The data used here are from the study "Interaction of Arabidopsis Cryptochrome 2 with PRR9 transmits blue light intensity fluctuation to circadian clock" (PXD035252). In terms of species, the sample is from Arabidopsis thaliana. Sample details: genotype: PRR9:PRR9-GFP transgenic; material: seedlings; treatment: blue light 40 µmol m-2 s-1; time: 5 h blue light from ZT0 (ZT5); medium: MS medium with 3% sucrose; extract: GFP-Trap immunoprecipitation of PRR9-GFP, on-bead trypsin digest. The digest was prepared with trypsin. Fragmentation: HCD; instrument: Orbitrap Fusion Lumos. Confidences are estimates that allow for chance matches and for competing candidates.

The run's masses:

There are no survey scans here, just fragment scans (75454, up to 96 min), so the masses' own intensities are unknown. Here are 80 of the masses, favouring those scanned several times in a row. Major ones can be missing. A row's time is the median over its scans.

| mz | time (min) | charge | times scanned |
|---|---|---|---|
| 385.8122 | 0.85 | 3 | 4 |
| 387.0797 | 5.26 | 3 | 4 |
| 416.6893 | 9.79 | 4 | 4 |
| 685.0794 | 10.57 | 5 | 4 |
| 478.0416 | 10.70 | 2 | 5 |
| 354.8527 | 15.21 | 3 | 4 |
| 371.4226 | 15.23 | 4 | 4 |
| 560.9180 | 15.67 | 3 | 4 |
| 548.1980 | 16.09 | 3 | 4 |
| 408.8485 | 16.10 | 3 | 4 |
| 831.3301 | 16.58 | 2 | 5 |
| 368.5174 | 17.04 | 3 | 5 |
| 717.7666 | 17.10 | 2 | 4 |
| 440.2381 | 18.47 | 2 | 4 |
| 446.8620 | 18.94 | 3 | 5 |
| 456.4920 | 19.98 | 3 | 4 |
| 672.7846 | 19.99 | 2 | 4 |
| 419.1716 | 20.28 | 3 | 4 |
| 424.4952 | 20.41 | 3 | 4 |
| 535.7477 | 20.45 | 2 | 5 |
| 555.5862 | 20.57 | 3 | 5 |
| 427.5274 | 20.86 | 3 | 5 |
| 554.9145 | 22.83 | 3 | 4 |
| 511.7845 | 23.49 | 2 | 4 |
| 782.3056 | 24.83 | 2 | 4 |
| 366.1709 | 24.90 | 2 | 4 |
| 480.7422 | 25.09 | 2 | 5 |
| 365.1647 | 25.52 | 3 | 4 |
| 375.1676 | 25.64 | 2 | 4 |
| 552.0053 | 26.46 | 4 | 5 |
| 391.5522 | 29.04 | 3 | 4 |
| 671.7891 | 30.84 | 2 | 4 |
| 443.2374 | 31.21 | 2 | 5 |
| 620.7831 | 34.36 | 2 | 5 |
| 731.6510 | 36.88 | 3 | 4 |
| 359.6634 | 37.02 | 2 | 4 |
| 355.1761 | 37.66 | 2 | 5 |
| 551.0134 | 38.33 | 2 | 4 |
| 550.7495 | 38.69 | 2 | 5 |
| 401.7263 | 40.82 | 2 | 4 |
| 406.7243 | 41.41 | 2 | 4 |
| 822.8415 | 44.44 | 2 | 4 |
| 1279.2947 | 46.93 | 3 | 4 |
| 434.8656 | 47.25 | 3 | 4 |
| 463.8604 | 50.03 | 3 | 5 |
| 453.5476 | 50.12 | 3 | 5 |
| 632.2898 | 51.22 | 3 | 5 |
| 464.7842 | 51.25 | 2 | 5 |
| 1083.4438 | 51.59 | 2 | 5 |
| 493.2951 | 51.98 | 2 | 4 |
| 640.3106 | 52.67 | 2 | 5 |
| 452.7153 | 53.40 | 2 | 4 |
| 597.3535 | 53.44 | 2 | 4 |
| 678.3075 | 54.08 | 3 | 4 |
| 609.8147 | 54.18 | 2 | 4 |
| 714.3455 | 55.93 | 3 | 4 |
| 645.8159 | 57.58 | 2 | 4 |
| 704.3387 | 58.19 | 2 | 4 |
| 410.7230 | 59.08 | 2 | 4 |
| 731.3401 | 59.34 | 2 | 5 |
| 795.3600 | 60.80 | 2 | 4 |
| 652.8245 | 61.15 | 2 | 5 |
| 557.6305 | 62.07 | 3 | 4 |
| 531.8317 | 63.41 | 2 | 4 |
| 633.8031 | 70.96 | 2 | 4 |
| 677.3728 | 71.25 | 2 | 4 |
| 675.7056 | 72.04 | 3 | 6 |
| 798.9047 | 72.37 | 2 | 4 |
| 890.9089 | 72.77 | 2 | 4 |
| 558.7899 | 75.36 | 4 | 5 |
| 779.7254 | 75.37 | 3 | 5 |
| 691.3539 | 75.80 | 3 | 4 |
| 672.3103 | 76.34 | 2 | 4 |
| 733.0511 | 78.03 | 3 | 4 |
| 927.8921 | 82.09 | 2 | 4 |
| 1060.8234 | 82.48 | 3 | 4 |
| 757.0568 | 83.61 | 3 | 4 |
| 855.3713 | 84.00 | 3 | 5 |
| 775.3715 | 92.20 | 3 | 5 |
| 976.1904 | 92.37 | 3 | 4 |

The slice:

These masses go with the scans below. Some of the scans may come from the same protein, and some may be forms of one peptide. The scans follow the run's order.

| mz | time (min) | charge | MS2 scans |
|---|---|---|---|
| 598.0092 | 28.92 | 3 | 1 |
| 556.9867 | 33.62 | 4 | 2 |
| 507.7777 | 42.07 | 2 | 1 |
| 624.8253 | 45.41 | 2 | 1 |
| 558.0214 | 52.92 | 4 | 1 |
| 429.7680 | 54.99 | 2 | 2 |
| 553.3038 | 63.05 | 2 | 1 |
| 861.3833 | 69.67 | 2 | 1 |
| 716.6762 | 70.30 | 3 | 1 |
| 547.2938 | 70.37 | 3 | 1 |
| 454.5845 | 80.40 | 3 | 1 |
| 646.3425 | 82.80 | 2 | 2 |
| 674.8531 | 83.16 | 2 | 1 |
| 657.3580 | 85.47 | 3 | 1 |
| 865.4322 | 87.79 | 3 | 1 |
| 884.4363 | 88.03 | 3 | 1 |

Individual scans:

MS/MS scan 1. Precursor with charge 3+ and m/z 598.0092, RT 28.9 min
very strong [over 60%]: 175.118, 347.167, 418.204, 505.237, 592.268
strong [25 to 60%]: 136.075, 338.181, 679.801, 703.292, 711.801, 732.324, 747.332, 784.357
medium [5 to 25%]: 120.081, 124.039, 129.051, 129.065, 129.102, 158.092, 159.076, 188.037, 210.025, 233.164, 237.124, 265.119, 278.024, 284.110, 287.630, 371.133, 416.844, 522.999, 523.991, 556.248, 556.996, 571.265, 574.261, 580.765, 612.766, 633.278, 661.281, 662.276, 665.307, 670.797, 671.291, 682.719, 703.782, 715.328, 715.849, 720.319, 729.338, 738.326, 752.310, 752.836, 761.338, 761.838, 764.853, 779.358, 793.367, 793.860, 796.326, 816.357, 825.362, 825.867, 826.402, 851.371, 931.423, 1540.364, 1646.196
Match: not identified

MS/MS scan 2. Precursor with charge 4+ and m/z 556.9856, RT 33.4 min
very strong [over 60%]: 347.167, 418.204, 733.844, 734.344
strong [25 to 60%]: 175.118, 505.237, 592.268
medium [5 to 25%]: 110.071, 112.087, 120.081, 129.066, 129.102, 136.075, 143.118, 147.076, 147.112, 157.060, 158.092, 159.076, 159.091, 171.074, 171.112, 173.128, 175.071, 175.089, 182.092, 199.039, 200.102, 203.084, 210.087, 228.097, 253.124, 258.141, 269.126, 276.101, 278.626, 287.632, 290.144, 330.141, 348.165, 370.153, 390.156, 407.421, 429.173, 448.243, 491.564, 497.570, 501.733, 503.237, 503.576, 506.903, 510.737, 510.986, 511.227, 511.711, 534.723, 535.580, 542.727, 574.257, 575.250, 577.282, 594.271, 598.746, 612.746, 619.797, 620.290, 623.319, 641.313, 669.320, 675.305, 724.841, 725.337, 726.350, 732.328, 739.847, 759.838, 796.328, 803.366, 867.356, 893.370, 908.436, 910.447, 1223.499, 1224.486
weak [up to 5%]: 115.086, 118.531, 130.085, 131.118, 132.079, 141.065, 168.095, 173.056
Match: unassigned

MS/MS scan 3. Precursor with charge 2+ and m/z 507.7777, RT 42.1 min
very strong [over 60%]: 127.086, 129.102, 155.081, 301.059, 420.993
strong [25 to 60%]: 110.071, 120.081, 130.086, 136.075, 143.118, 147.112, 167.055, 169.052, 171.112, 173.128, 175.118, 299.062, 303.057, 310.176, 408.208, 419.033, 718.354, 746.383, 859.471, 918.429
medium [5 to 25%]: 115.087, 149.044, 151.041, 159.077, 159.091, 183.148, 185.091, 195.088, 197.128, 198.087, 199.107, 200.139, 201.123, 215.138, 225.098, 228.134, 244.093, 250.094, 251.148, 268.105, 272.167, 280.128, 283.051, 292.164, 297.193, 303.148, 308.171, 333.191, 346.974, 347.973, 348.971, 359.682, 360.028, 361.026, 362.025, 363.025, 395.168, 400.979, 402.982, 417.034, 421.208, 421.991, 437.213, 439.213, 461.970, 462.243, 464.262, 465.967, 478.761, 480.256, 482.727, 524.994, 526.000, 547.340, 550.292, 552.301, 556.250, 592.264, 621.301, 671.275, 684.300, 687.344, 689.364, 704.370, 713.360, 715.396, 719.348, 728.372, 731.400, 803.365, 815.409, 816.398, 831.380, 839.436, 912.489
Match: GPLGHIEYK via the M+1 peak (confident, 99%)
Source protein: Nitrate reductase [NADH] 1 (NIA1, P11832)
Fragment ions: 147.11 y1, 310.18 y2, 439.21 y3, 552.30 y4, 689.36 y5, 746.38 y6, 859.47 y7, 478.76 y8(2+), 155.08 b2, 462.24 b5, 704.37 b7, 129.10 y1-H2O, 130.09 y1-NH3, 292.16 y2-H2O, 421.21 y3-H2O, 728.37 y6-H2O, 127.09 a2, 308.17 LGH internal, 437.21 GHIE internal, 110.07 Imm-H, 136.08 Imm-Y

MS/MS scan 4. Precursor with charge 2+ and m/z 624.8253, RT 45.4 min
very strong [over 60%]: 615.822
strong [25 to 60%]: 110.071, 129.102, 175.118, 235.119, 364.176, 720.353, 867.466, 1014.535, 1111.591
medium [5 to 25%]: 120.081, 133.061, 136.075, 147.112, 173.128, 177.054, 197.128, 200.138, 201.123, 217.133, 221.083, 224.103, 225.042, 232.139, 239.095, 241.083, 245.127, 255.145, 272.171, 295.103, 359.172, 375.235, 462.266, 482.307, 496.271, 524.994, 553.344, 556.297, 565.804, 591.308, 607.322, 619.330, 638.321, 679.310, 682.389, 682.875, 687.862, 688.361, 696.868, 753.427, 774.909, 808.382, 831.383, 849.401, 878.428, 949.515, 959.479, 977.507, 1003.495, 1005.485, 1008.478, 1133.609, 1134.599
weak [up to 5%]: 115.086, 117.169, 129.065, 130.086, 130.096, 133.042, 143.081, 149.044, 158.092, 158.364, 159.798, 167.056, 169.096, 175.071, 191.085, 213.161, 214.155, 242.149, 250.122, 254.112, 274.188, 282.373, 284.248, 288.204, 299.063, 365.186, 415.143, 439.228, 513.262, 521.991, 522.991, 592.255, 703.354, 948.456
Match: HPFNAEAPLPR (confident, 99%)
Source protein: Nitrate reductase [NADH] 1 (NIA1, P11832)
Fragment ions: 175.12 y1, 272.17 y2, 482.31 y4, 553.34 y5, 682.39 y6, 753.43 y7, 867.47 y8, 1014.54 y9, 1111.59 y10, 556.30 y10(2+), 235.12 b2, 158.09 y1-NH3, 255.15 y2-NH3, 364.18 b3-H2O, 959.48 b9-H2O, 615.82 precursor-H2O(2+), 169.10 AP internal, 217.13 PF-CO internal, 245.13 PF internal, 359.17 PFN internal, 110.07 Imm-H, 120.08 Imm-F

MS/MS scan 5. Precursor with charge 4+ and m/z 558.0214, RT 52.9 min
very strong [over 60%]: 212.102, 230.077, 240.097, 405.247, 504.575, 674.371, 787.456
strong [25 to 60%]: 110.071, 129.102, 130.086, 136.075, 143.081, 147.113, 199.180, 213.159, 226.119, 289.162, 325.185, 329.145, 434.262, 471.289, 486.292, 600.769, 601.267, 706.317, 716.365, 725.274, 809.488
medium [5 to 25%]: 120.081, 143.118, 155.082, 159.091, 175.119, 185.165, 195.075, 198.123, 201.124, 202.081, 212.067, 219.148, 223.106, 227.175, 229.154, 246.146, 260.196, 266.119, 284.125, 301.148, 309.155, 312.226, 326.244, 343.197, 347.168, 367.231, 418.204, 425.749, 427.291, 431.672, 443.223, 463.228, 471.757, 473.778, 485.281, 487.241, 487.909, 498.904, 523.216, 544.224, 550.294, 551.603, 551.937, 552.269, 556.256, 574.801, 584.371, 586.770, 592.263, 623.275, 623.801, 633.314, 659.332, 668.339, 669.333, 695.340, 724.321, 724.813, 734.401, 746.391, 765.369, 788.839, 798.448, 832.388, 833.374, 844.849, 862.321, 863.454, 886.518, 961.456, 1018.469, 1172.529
Match: IIVTPQESDSYYHYKDNR via the M+1 peak (fairly confident, 90%)
Source protein: Nitrate reductase [NADH] 1 (NIA1, P11832)
Fragment ions: 175.12 y1, 289.16 y2, 695.34 y5, 724.32 y11(2+), 788.84 y12(2+), 601.27 y14(3+), 227.18 b2, 326.24 b3, 427.29 b4, 961.46 b16-H2O(2+), 1018.47 b17-H2O(2+), 199.18 a2, 110.07 Imm-H, 136.08 Imm-Y

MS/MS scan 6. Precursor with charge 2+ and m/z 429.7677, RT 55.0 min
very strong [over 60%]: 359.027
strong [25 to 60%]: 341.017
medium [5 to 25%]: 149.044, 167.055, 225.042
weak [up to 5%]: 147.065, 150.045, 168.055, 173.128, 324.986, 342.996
Match: TVVDIIAK (tentative, 60%); else other (tentative, 40%)
Source protein: Pumilio homolog 24 (APUM24, Q9LRZ3), if the peptide is right
Fragment ions: 173.13 a2

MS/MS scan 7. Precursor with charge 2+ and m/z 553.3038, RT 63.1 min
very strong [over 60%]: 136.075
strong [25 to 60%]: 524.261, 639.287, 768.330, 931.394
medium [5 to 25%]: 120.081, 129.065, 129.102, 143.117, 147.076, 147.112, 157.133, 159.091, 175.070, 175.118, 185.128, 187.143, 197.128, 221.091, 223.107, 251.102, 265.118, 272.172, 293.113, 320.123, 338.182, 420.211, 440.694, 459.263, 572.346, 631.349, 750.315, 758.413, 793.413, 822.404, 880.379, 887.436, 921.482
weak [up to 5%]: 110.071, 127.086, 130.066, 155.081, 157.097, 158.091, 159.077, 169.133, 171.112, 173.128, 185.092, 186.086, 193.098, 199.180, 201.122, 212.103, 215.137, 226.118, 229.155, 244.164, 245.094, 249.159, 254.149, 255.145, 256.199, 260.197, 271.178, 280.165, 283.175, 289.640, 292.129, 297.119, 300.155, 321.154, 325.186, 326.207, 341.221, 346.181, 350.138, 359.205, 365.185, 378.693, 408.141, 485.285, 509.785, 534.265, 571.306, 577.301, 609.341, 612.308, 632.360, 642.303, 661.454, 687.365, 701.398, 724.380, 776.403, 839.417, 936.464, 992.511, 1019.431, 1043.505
Match: LAYGEIINGR (fairly confident, 95%)
Source protein: Photosystem I chlorophyll a/b-binding protein 3-1, chloroplastic (LHCA3, Q9SY97)
Fragment ions: 175.12 y1, 346.18 y3, 459.26 y4, 572.35 y5, 701.40 y6, 758.41 y7, 921.48 y8, 992.51 y9, 185.13 b2, 534.27 b5, 158.09 y1-NH3, 157.13 a2, 292.13 AYG internal, 300.16 GEI internal, 136.08 Imm-Y

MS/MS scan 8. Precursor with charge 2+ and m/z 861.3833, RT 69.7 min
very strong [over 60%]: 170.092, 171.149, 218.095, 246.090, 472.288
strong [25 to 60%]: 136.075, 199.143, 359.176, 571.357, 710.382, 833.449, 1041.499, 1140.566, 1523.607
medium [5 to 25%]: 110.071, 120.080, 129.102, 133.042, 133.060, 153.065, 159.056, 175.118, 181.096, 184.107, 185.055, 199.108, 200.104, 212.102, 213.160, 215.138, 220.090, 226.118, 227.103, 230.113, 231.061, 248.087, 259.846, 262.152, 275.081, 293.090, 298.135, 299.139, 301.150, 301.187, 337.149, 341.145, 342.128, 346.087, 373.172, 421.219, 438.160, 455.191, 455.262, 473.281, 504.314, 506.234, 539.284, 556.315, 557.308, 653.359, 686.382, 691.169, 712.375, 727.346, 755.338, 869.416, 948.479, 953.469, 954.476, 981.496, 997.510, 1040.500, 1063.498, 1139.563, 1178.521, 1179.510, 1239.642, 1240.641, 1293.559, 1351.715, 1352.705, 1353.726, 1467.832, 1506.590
Match: VVDDDDDDFDVPISR (fairly confident, 90%)
Source protein: Replication factor C subunit 1 (RFC1, Q9C587)
Fragment ions: 175.12 y1, 262.15 y2, 472.29 y4, 571.36 y5, 686.38 y6, 833.45 y7, 948.48 y8, 1063.50 y9, 1178.52 y10, 1293.56 y11, 1523.61 y13, 199.14 b2, 455.26 y4-NH3, 1506.59 y13-NH3, 171.15 a2, 346.09 DDD internal, 120.08 Imm-F

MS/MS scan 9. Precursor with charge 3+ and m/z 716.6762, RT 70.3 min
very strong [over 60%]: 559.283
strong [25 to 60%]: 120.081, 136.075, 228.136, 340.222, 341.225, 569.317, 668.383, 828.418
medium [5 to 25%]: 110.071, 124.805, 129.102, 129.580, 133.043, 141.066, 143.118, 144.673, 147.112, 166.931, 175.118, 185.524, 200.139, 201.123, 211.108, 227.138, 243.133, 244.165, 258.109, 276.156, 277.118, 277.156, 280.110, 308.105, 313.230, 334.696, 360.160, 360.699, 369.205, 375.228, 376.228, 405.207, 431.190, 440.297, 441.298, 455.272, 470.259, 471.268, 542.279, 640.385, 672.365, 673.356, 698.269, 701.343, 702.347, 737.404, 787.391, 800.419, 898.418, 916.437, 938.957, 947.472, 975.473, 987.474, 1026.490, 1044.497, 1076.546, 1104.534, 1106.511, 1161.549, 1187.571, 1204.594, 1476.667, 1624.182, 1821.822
Match: RGGALNVC[+57.0215]FEGAEDLPGGGGSK (confident, 99%)
Source protein: Nitrate reductase [NADH] 1 (NIA1, P11832)
Fragment ions: 147.11 y1, 405.21 y5, 559.28 y7, 672.37 y8, 787.39 y9, 916.44 y10, 987.47 y11, 1044.50 y12, 455.27 b5, 228.14 b5(2+), 569.32 b6, 668.38 b7, 334.70 b7(2+), 828.42 b8, 975.47 b9, 1104.53 b10, 1161.55 b11, 1476.67 b14, 129.10 y1-H2O, 898.42 y10-H2O, 1026.49 y12-H2O, 276.16 b6-H2O(2+), 640.39 a7, 800.42 a8, 258.11 EGA internal, 277.12 FE internal, 280.11 C[+57.0215]F-CO internal, 308.11 C[+57.0215]F internal, 120.08 Imm-F, 133.04 Imm-C(cam)

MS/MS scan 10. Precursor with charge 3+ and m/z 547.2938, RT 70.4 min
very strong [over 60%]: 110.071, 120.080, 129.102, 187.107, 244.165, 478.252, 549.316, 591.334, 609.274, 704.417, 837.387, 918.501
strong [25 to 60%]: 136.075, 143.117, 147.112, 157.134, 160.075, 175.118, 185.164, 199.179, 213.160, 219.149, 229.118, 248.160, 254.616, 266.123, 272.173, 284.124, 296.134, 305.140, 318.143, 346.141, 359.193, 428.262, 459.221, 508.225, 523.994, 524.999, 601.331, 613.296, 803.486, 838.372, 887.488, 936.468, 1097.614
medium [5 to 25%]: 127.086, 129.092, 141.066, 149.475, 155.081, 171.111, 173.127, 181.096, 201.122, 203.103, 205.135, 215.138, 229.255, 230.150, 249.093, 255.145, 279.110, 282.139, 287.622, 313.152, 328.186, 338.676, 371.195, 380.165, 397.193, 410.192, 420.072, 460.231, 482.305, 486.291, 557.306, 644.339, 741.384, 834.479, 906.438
Match: HQNQTLDVILTETK (confident, 99%)
Source protein: Nitrate reductase [NADH] 1 (NIA1, P11832)
Fragment ions: 147.11 y1, 248.16 y2, 478.25 y4, 591.33 y5, 704.42 y6, 803.49 y7, 918.50 y8, 266.12 b2, 380.17 b3, 508.23 b4, 254.62 b4(2+), 609.27 b5, 305.14 b5(2+), 837.39 b7, 129.10 y1-H2O, 230.15 y2-H2O, 359.19 y3-H2O, 296.13 b5-H2O(2+), 410.19 b7-H2O(2+), 328.19 LDV internal, 110.07 Imm-H

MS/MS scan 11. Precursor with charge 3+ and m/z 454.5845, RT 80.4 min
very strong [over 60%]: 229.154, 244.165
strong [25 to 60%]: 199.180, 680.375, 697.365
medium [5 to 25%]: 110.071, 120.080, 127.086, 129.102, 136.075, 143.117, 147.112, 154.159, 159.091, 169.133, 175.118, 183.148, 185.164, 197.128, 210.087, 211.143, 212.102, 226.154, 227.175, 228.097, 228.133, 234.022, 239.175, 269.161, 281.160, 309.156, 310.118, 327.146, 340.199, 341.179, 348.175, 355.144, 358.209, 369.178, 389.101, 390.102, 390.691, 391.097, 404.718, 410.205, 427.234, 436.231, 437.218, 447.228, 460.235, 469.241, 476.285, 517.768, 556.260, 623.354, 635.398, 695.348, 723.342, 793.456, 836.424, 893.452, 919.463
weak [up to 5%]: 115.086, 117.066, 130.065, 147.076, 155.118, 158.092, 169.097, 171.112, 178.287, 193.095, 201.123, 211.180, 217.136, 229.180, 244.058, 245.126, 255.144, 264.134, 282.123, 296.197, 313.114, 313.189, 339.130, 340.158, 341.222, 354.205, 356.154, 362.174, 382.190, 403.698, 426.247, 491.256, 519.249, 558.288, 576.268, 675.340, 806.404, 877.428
Match: LMHHGFITPVPL (confident, 99%)
Source protein: Nitrate reductase [NADH] 1 (NIA1, P11832) (or a close relative)
Fragment ions: 229.15 y2, 382.19 b3, 519.25 b4, 576.27 b5, 723.34 b6, 362.17 b6(2+), 836.42 b7, 469.24 b8(2+), 517.77 b9(2+), 211.14 y2-H2O, 919.46 b8-H2O, 460.24 b8-H2O(2+), 558.29 b10-H2O(2+), 217.14 a2, 491.26 a4, 695.35 a6, 110.07 Imm-H, 120.08 Imm-F

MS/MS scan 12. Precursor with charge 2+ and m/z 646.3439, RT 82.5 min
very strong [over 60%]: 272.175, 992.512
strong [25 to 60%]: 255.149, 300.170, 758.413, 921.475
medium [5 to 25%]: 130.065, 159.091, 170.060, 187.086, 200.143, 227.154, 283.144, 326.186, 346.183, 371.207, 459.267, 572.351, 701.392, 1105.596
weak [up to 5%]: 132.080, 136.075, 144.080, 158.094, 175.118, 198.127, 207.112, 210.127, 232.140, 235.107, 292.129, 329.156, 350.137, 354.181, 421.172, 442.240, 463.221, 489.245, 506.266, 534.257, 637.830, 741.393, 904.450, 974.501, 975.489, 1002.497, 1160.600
Relative to scan 7, the neutral mass is about 186.08 Da heavier. The peaks in common include that scan's y1, y3, y4, y5, y6, y7, y8 and y9. Moved by the same mass: scan 7's b2 to 371.21 (b3 here).
Match: WLAYGEIINGR (confident, 99%)
Source protein: Photosystem I chlorophyll a/b-binding protein 3-1, chloroplastic (LHCA3, Q9SY97)
Fragment ions: 175.12 y1, 232.14 y2, 346.18 y3, 459.27 y4, 572.35 y5, 701.39 y6, 758.41 y7, 921.48 y8, 992.51 y9, 1105.60 y10, 300.17 b2, 371.21 b3, 158.09 y1-NH3, 329.16 y3-NH3, 442.24 y4-NH3, 741.39 y7-NH3, 904.45 y8-NH3, 974.50 y9-H2O, 975.49 y9-NH3, 272.18 a2, 637.83 precursor-NH3(2+), 207.11 AY-CO internal, 235.11 AY internal, 292.13 AYG internal, 421.17 AYGE internal, 136.08 Imm-Y, 159.09 Imm-W

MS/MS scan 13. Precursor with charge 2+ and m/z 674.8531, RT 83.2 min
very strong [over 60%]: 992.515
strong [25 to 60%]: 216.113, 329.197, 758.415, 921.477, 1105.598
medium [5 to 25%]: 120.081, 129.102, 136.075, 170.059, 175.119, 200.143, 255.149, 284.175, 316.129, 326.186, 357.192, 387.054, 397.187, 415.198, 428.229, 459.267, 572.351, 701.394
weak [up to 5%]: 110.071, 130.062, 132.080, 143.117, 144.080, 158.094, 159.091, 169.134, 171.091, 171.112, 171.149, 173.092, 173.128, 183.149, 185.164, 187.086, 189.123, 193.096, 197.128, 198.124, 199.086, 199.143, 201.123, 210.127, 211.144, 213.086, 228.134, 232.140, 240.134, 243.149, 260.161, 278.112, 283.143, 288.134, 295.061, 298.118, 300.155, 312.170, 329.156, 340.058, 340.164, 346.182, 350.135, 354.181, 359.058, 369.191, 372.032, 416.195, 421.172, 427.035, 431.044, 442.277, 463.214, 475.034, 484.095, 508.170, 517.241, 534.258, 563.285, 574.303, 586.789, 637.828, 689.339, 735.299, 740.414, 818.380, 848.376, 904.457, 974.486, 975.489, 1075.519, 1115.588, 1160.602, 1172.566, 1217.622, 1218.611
Against scan 12, the neutral mass is about 57.02 Da heavier. The peaks in common include that scan's y3, y4, y5, y6, y7, y8, y9 and y10. Moved by the same mass: that scan's b2 to 357.19, b3 to 428.23.
Match: [+57.0215]-WLAYGEIINGR (fairly confident, 85%); else other (doubtful, 15%)
Source protein: Photosystem I chlorophyll a/b-binding protein 3-1, chloroplastic (LHCA3, Q9SY97)
Fragment ions: 175.12 y1, 232.14 y2, 346.18 y3, 459.27 y4, 572.35 y5, 701.39 y6, 758.42 y7, 921.48 y8, 992.52 y9, 1105.60 y10, 357.19 b2, 428.23 b3, 158.09 y1-NH3, 329.16 y3-NH3, 904.46 y8-NH3, 975.49 y9-NH3, 216.11 a1, 329.20 a2, 228.13 IN internal, 300.16 GEI internal, 350.14 YGE internal, 421.17 AYGE internal, 136.08 Imm-Y, 159.09 Imm-W

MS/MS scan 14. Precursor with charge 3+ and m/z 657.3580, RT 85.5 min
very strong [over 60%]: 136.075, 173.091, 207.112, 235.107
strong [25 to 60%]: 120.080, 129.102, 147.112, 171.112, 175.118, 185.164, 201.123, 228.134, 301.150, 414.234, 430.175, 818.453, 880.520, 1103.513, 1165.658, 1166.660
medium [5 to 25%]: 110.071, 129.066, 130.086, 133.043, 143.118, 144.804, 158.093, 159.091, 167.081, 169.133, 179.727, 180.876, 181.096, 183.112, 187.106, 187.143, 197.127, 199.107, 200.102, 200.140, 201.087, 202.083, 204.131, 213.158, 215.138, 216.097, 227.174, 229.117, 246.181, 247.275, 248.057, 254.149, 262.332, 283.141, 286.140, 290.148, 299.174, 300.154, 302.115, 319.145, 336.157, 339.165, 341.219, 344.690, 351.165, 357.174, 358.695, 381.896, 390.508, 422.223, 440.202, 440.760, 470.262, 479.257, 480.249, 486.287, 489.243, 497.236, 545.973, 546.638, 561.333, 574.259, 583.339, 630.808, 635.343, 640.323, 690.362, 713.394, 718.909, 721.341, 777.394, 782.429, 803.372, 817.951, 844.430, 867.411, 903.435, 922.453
Match: AYTPTSAIDAVGHIDLVVK (fairly confident, 90%)
Source protein: Nitrate reductase [NADH] 1 (NIA1, P11832)
Fragment ions: 147.11 y1, 246.18 y2, 880.52 y8, 440.76 y8(2+), 1165.66 y11, 583.34 y11(2+), 718.91 y14(2+), 817.95 y16(2+), 235.11 b2, 336.16 b3, 129.10 y1-H2O, 130.09 y1-NH3, 690.36 b14-H2O(2+), 207.11 a2, 228.13 AVG internal, 286.14 PTS internal, 300.15 TPT internal, 357.17 PTSA internal, 470.26 PTSAI internal, 479.26 HIDL internal, 110.07 Imm-H, 136.08 Imm-Y, 1166.66 y11 isotope

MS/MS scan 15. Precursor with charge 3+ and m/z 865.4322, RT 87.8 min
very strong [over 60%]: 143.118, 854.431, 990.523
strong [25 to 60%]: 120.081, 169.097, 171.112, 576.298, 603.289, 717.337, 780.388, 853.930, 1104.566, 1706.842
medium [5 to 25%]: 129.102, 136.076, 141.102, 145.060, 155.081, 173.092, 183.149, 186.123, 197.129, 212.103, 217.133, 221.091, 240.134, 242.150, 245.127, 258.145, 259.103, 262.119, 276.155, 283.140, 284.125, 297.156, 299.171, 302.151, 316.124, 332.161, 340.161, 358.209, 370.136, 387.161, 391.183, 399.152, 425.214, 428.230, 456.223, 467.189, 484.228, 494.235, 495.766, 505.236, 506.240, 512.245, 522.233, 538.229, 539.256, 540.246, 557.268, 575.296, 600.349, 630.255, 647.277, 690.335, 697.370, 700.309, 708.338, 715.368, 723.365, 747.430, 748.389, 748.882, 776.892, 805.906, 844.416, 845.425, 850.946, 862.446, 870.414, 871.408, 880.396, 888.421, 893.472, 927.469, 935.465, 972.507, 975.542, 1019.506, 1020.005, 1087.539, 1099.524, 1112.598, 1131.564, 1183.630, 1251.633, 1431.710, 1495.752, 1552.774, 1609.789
Match: GLAGSGNPAYPGGPFFNPLGFGKDEK (fairly confident, 90%)
Source protein: Photosystem I chlorophyll a/b-binding protein 3-1, chloroplastic (LHCA3, Q9SY97)
Fragment ions: 276.16 y2, 391.18 y3, 576.30 y5, 723.37 y6, 780.39 y7, 893.47 y8, 990.52 y9, 495.77 y9(2+), 1104.57 y10, 1251.63 y11, 1495.75 y13, 748.39 y13(2+), 1552.77 y14, 776.89 y14(2+), 1609.79 y15, 1706.84 y16, 853.93 y16(2+), 935.47 y17(2+), 1019.51 y19(2+), 171.11 b2, 242.15 b3, 299.17 b4, 557.27 b7, 888.42 b10, 1099.52 b13, 129.10 y1-H2O, 258.15 y2-H2O, 972.51 y9-H2O, 1087.54 y10-NH3, 425.21 b6-H2O, 539.26 b7-H2O, 540.25 b7-NH3, 870.41 b10-H2O, 143.12 a2, 141.10 PA-CO internal, 145.06 GS internal, 155.08 PG internal, 169.10 PA internal, 186.12 GK internal, 212.10 NP internal, 217.13 PF-CO internal, 245.13 PF internal, 259.10 SGN internal, 262.12 FN internal, 283.14 NPA internal, 302.15 GPF internal, 316.12 GSGN internal, 332.16 PAY internal, 340.16 GNPA internal, 456.22 PGGPF internal, 506.24 PFFN internal, 600.35 PLGFGK internal, 603.29 PFFNP internal, 120.08 Imm-F, 136.08 Imm-Y, 854.43 y16(2+) isotope, 1020.01 y19(2+) isotope

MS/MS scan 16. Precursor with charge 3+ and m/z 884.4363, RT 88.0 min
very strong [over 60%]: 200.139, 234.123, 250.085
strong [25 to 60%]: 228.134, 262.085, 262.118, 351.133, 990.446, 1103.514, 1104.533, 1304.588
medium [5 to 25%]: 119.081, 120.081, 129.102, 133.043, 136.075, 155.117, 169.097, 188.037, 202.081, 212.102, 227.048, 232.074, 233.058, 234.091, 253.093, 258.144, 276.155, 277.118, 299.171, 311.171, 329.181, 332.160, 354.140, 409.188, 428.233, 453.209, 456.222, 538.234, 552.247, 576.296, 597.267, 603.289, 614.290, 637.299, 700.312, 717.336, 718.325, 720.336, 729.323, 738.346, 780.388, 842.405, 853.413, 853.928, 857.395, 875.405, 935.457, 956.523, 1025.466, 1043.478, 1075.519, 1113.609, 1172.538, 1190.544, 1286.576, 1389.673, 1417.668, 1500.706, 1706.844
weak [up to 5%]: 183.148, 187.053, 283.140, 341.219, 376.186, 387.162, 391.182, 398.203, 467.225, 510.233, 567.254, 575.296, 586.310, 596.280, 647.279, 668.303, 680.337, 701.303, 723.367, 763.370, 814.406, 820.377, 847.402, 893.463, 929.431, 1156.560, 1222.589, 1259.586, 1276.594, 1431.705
Match: [+57.0215]-GLAGSGNPAYPGGPFFNPLGFGKDEK (doubtful, 35%); else other (leaning, 65%)
Source protein: Photosystem I chlorophyll a/b-binding protein 3-1, chloroplastic (LHCA3, Q9SY97), if the peptide is right
Fragment ions: 276.16 y2, 391.18 y3, 576.30 y5, 723.37 y6, 780.39 y7, 893.46 y8, 1706.84 y16, 853.93 y16(2+), 935.46 y17(2+), 228.13 b2, 299.17 b3, 614.29 b7, 129.10 y1-H2O, 258.14 y2-H2O, 596.28 b7-H2O, 597.27 b7-NH3, 1025.47 b11-NH3, 200.14 a2, 202.08 GSG internal, 212.10 PGG internal, 262.12 GFG internal, 283.14 NPA internal, 329.18 LAGS internal, 332.16 PAY internal, 409.19 FFN internal, 456.22 PGGPF internal, 603.29 PFFNP internal, 120.08 Imm-F, 136.08 Imm-Y

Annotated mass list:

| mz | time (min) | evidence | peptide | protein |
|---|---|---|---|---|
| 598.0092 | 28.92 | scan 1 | unknown | - |
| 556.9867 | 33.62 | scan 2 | unknown | - |
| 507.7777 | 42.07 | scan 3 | GPLGHIEYK via the M+1 peak | NIA1 |
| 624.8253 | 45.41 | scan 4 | HPFNAEAPLPR | NIA1 |
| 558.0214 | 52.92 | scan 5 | IIVTPQESDSYYHYKDNR via the M+1 peak | NIA1 |
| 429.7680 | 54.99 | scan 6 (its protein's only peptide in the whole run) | TVVDIIAK (uncertain) | APUM24, if the peptide is right (rests on one peptide) |
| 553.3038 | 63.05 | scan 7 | LAYGEIINGR | LHCA3 |
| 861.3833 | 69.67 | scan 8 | VVDDDDDDFDVPISR | RFC1 |
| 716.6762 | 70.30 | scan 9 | RGGALNVC[+57.0215]FEGAEDLPGGGGSK | NIA1 |
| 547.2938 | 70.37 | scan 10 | HQNQTLDVILTETK | NIA1 |
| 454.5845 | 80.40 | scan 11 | LMHHGFITPVPL | NIA1 (or a close relative) |
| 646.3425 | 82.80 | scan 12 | WLAYGEIINGR | LHCA3 |
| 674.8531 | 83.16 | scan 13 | [+57.0215]-WLAYGEIINGR | LHCA3 |
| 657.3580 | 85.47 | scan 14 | AYTPTSAIDAVGHIDLVVK | NIA1 |
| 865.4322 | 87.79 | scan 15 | GLAGSGNPAYPGGPFFNPLGFGKDEK | LHCA3 |
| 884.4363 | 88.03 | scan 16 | [+57.0215]-GLAGSGNPAYPGGPFFNPLGFGKDEK (only a guess) | LHCA3, if the peptide is right |

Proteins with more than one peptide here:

- Scans 3, 4, 5, 9, 10, 11 and 14: 7 peptides of Nitrate reductase [NADH] 1 (NIA1, P11832). These scans cover residues 36-49, 124-146, 244-265, 320-337, 713-731 and 764-772 of its 917 residues. 1 of the peptides could also come from a close relative.
- Scans 7, 12, 13 and 15: 3 peptides of Photosystem I chlorophyll a/b-binding protein 3-1, chloroplastic (LHCA3, Q9SY97). These scans cover residues 95-105 and 191-216 of its 273 residues. Scan 16 may belong here too.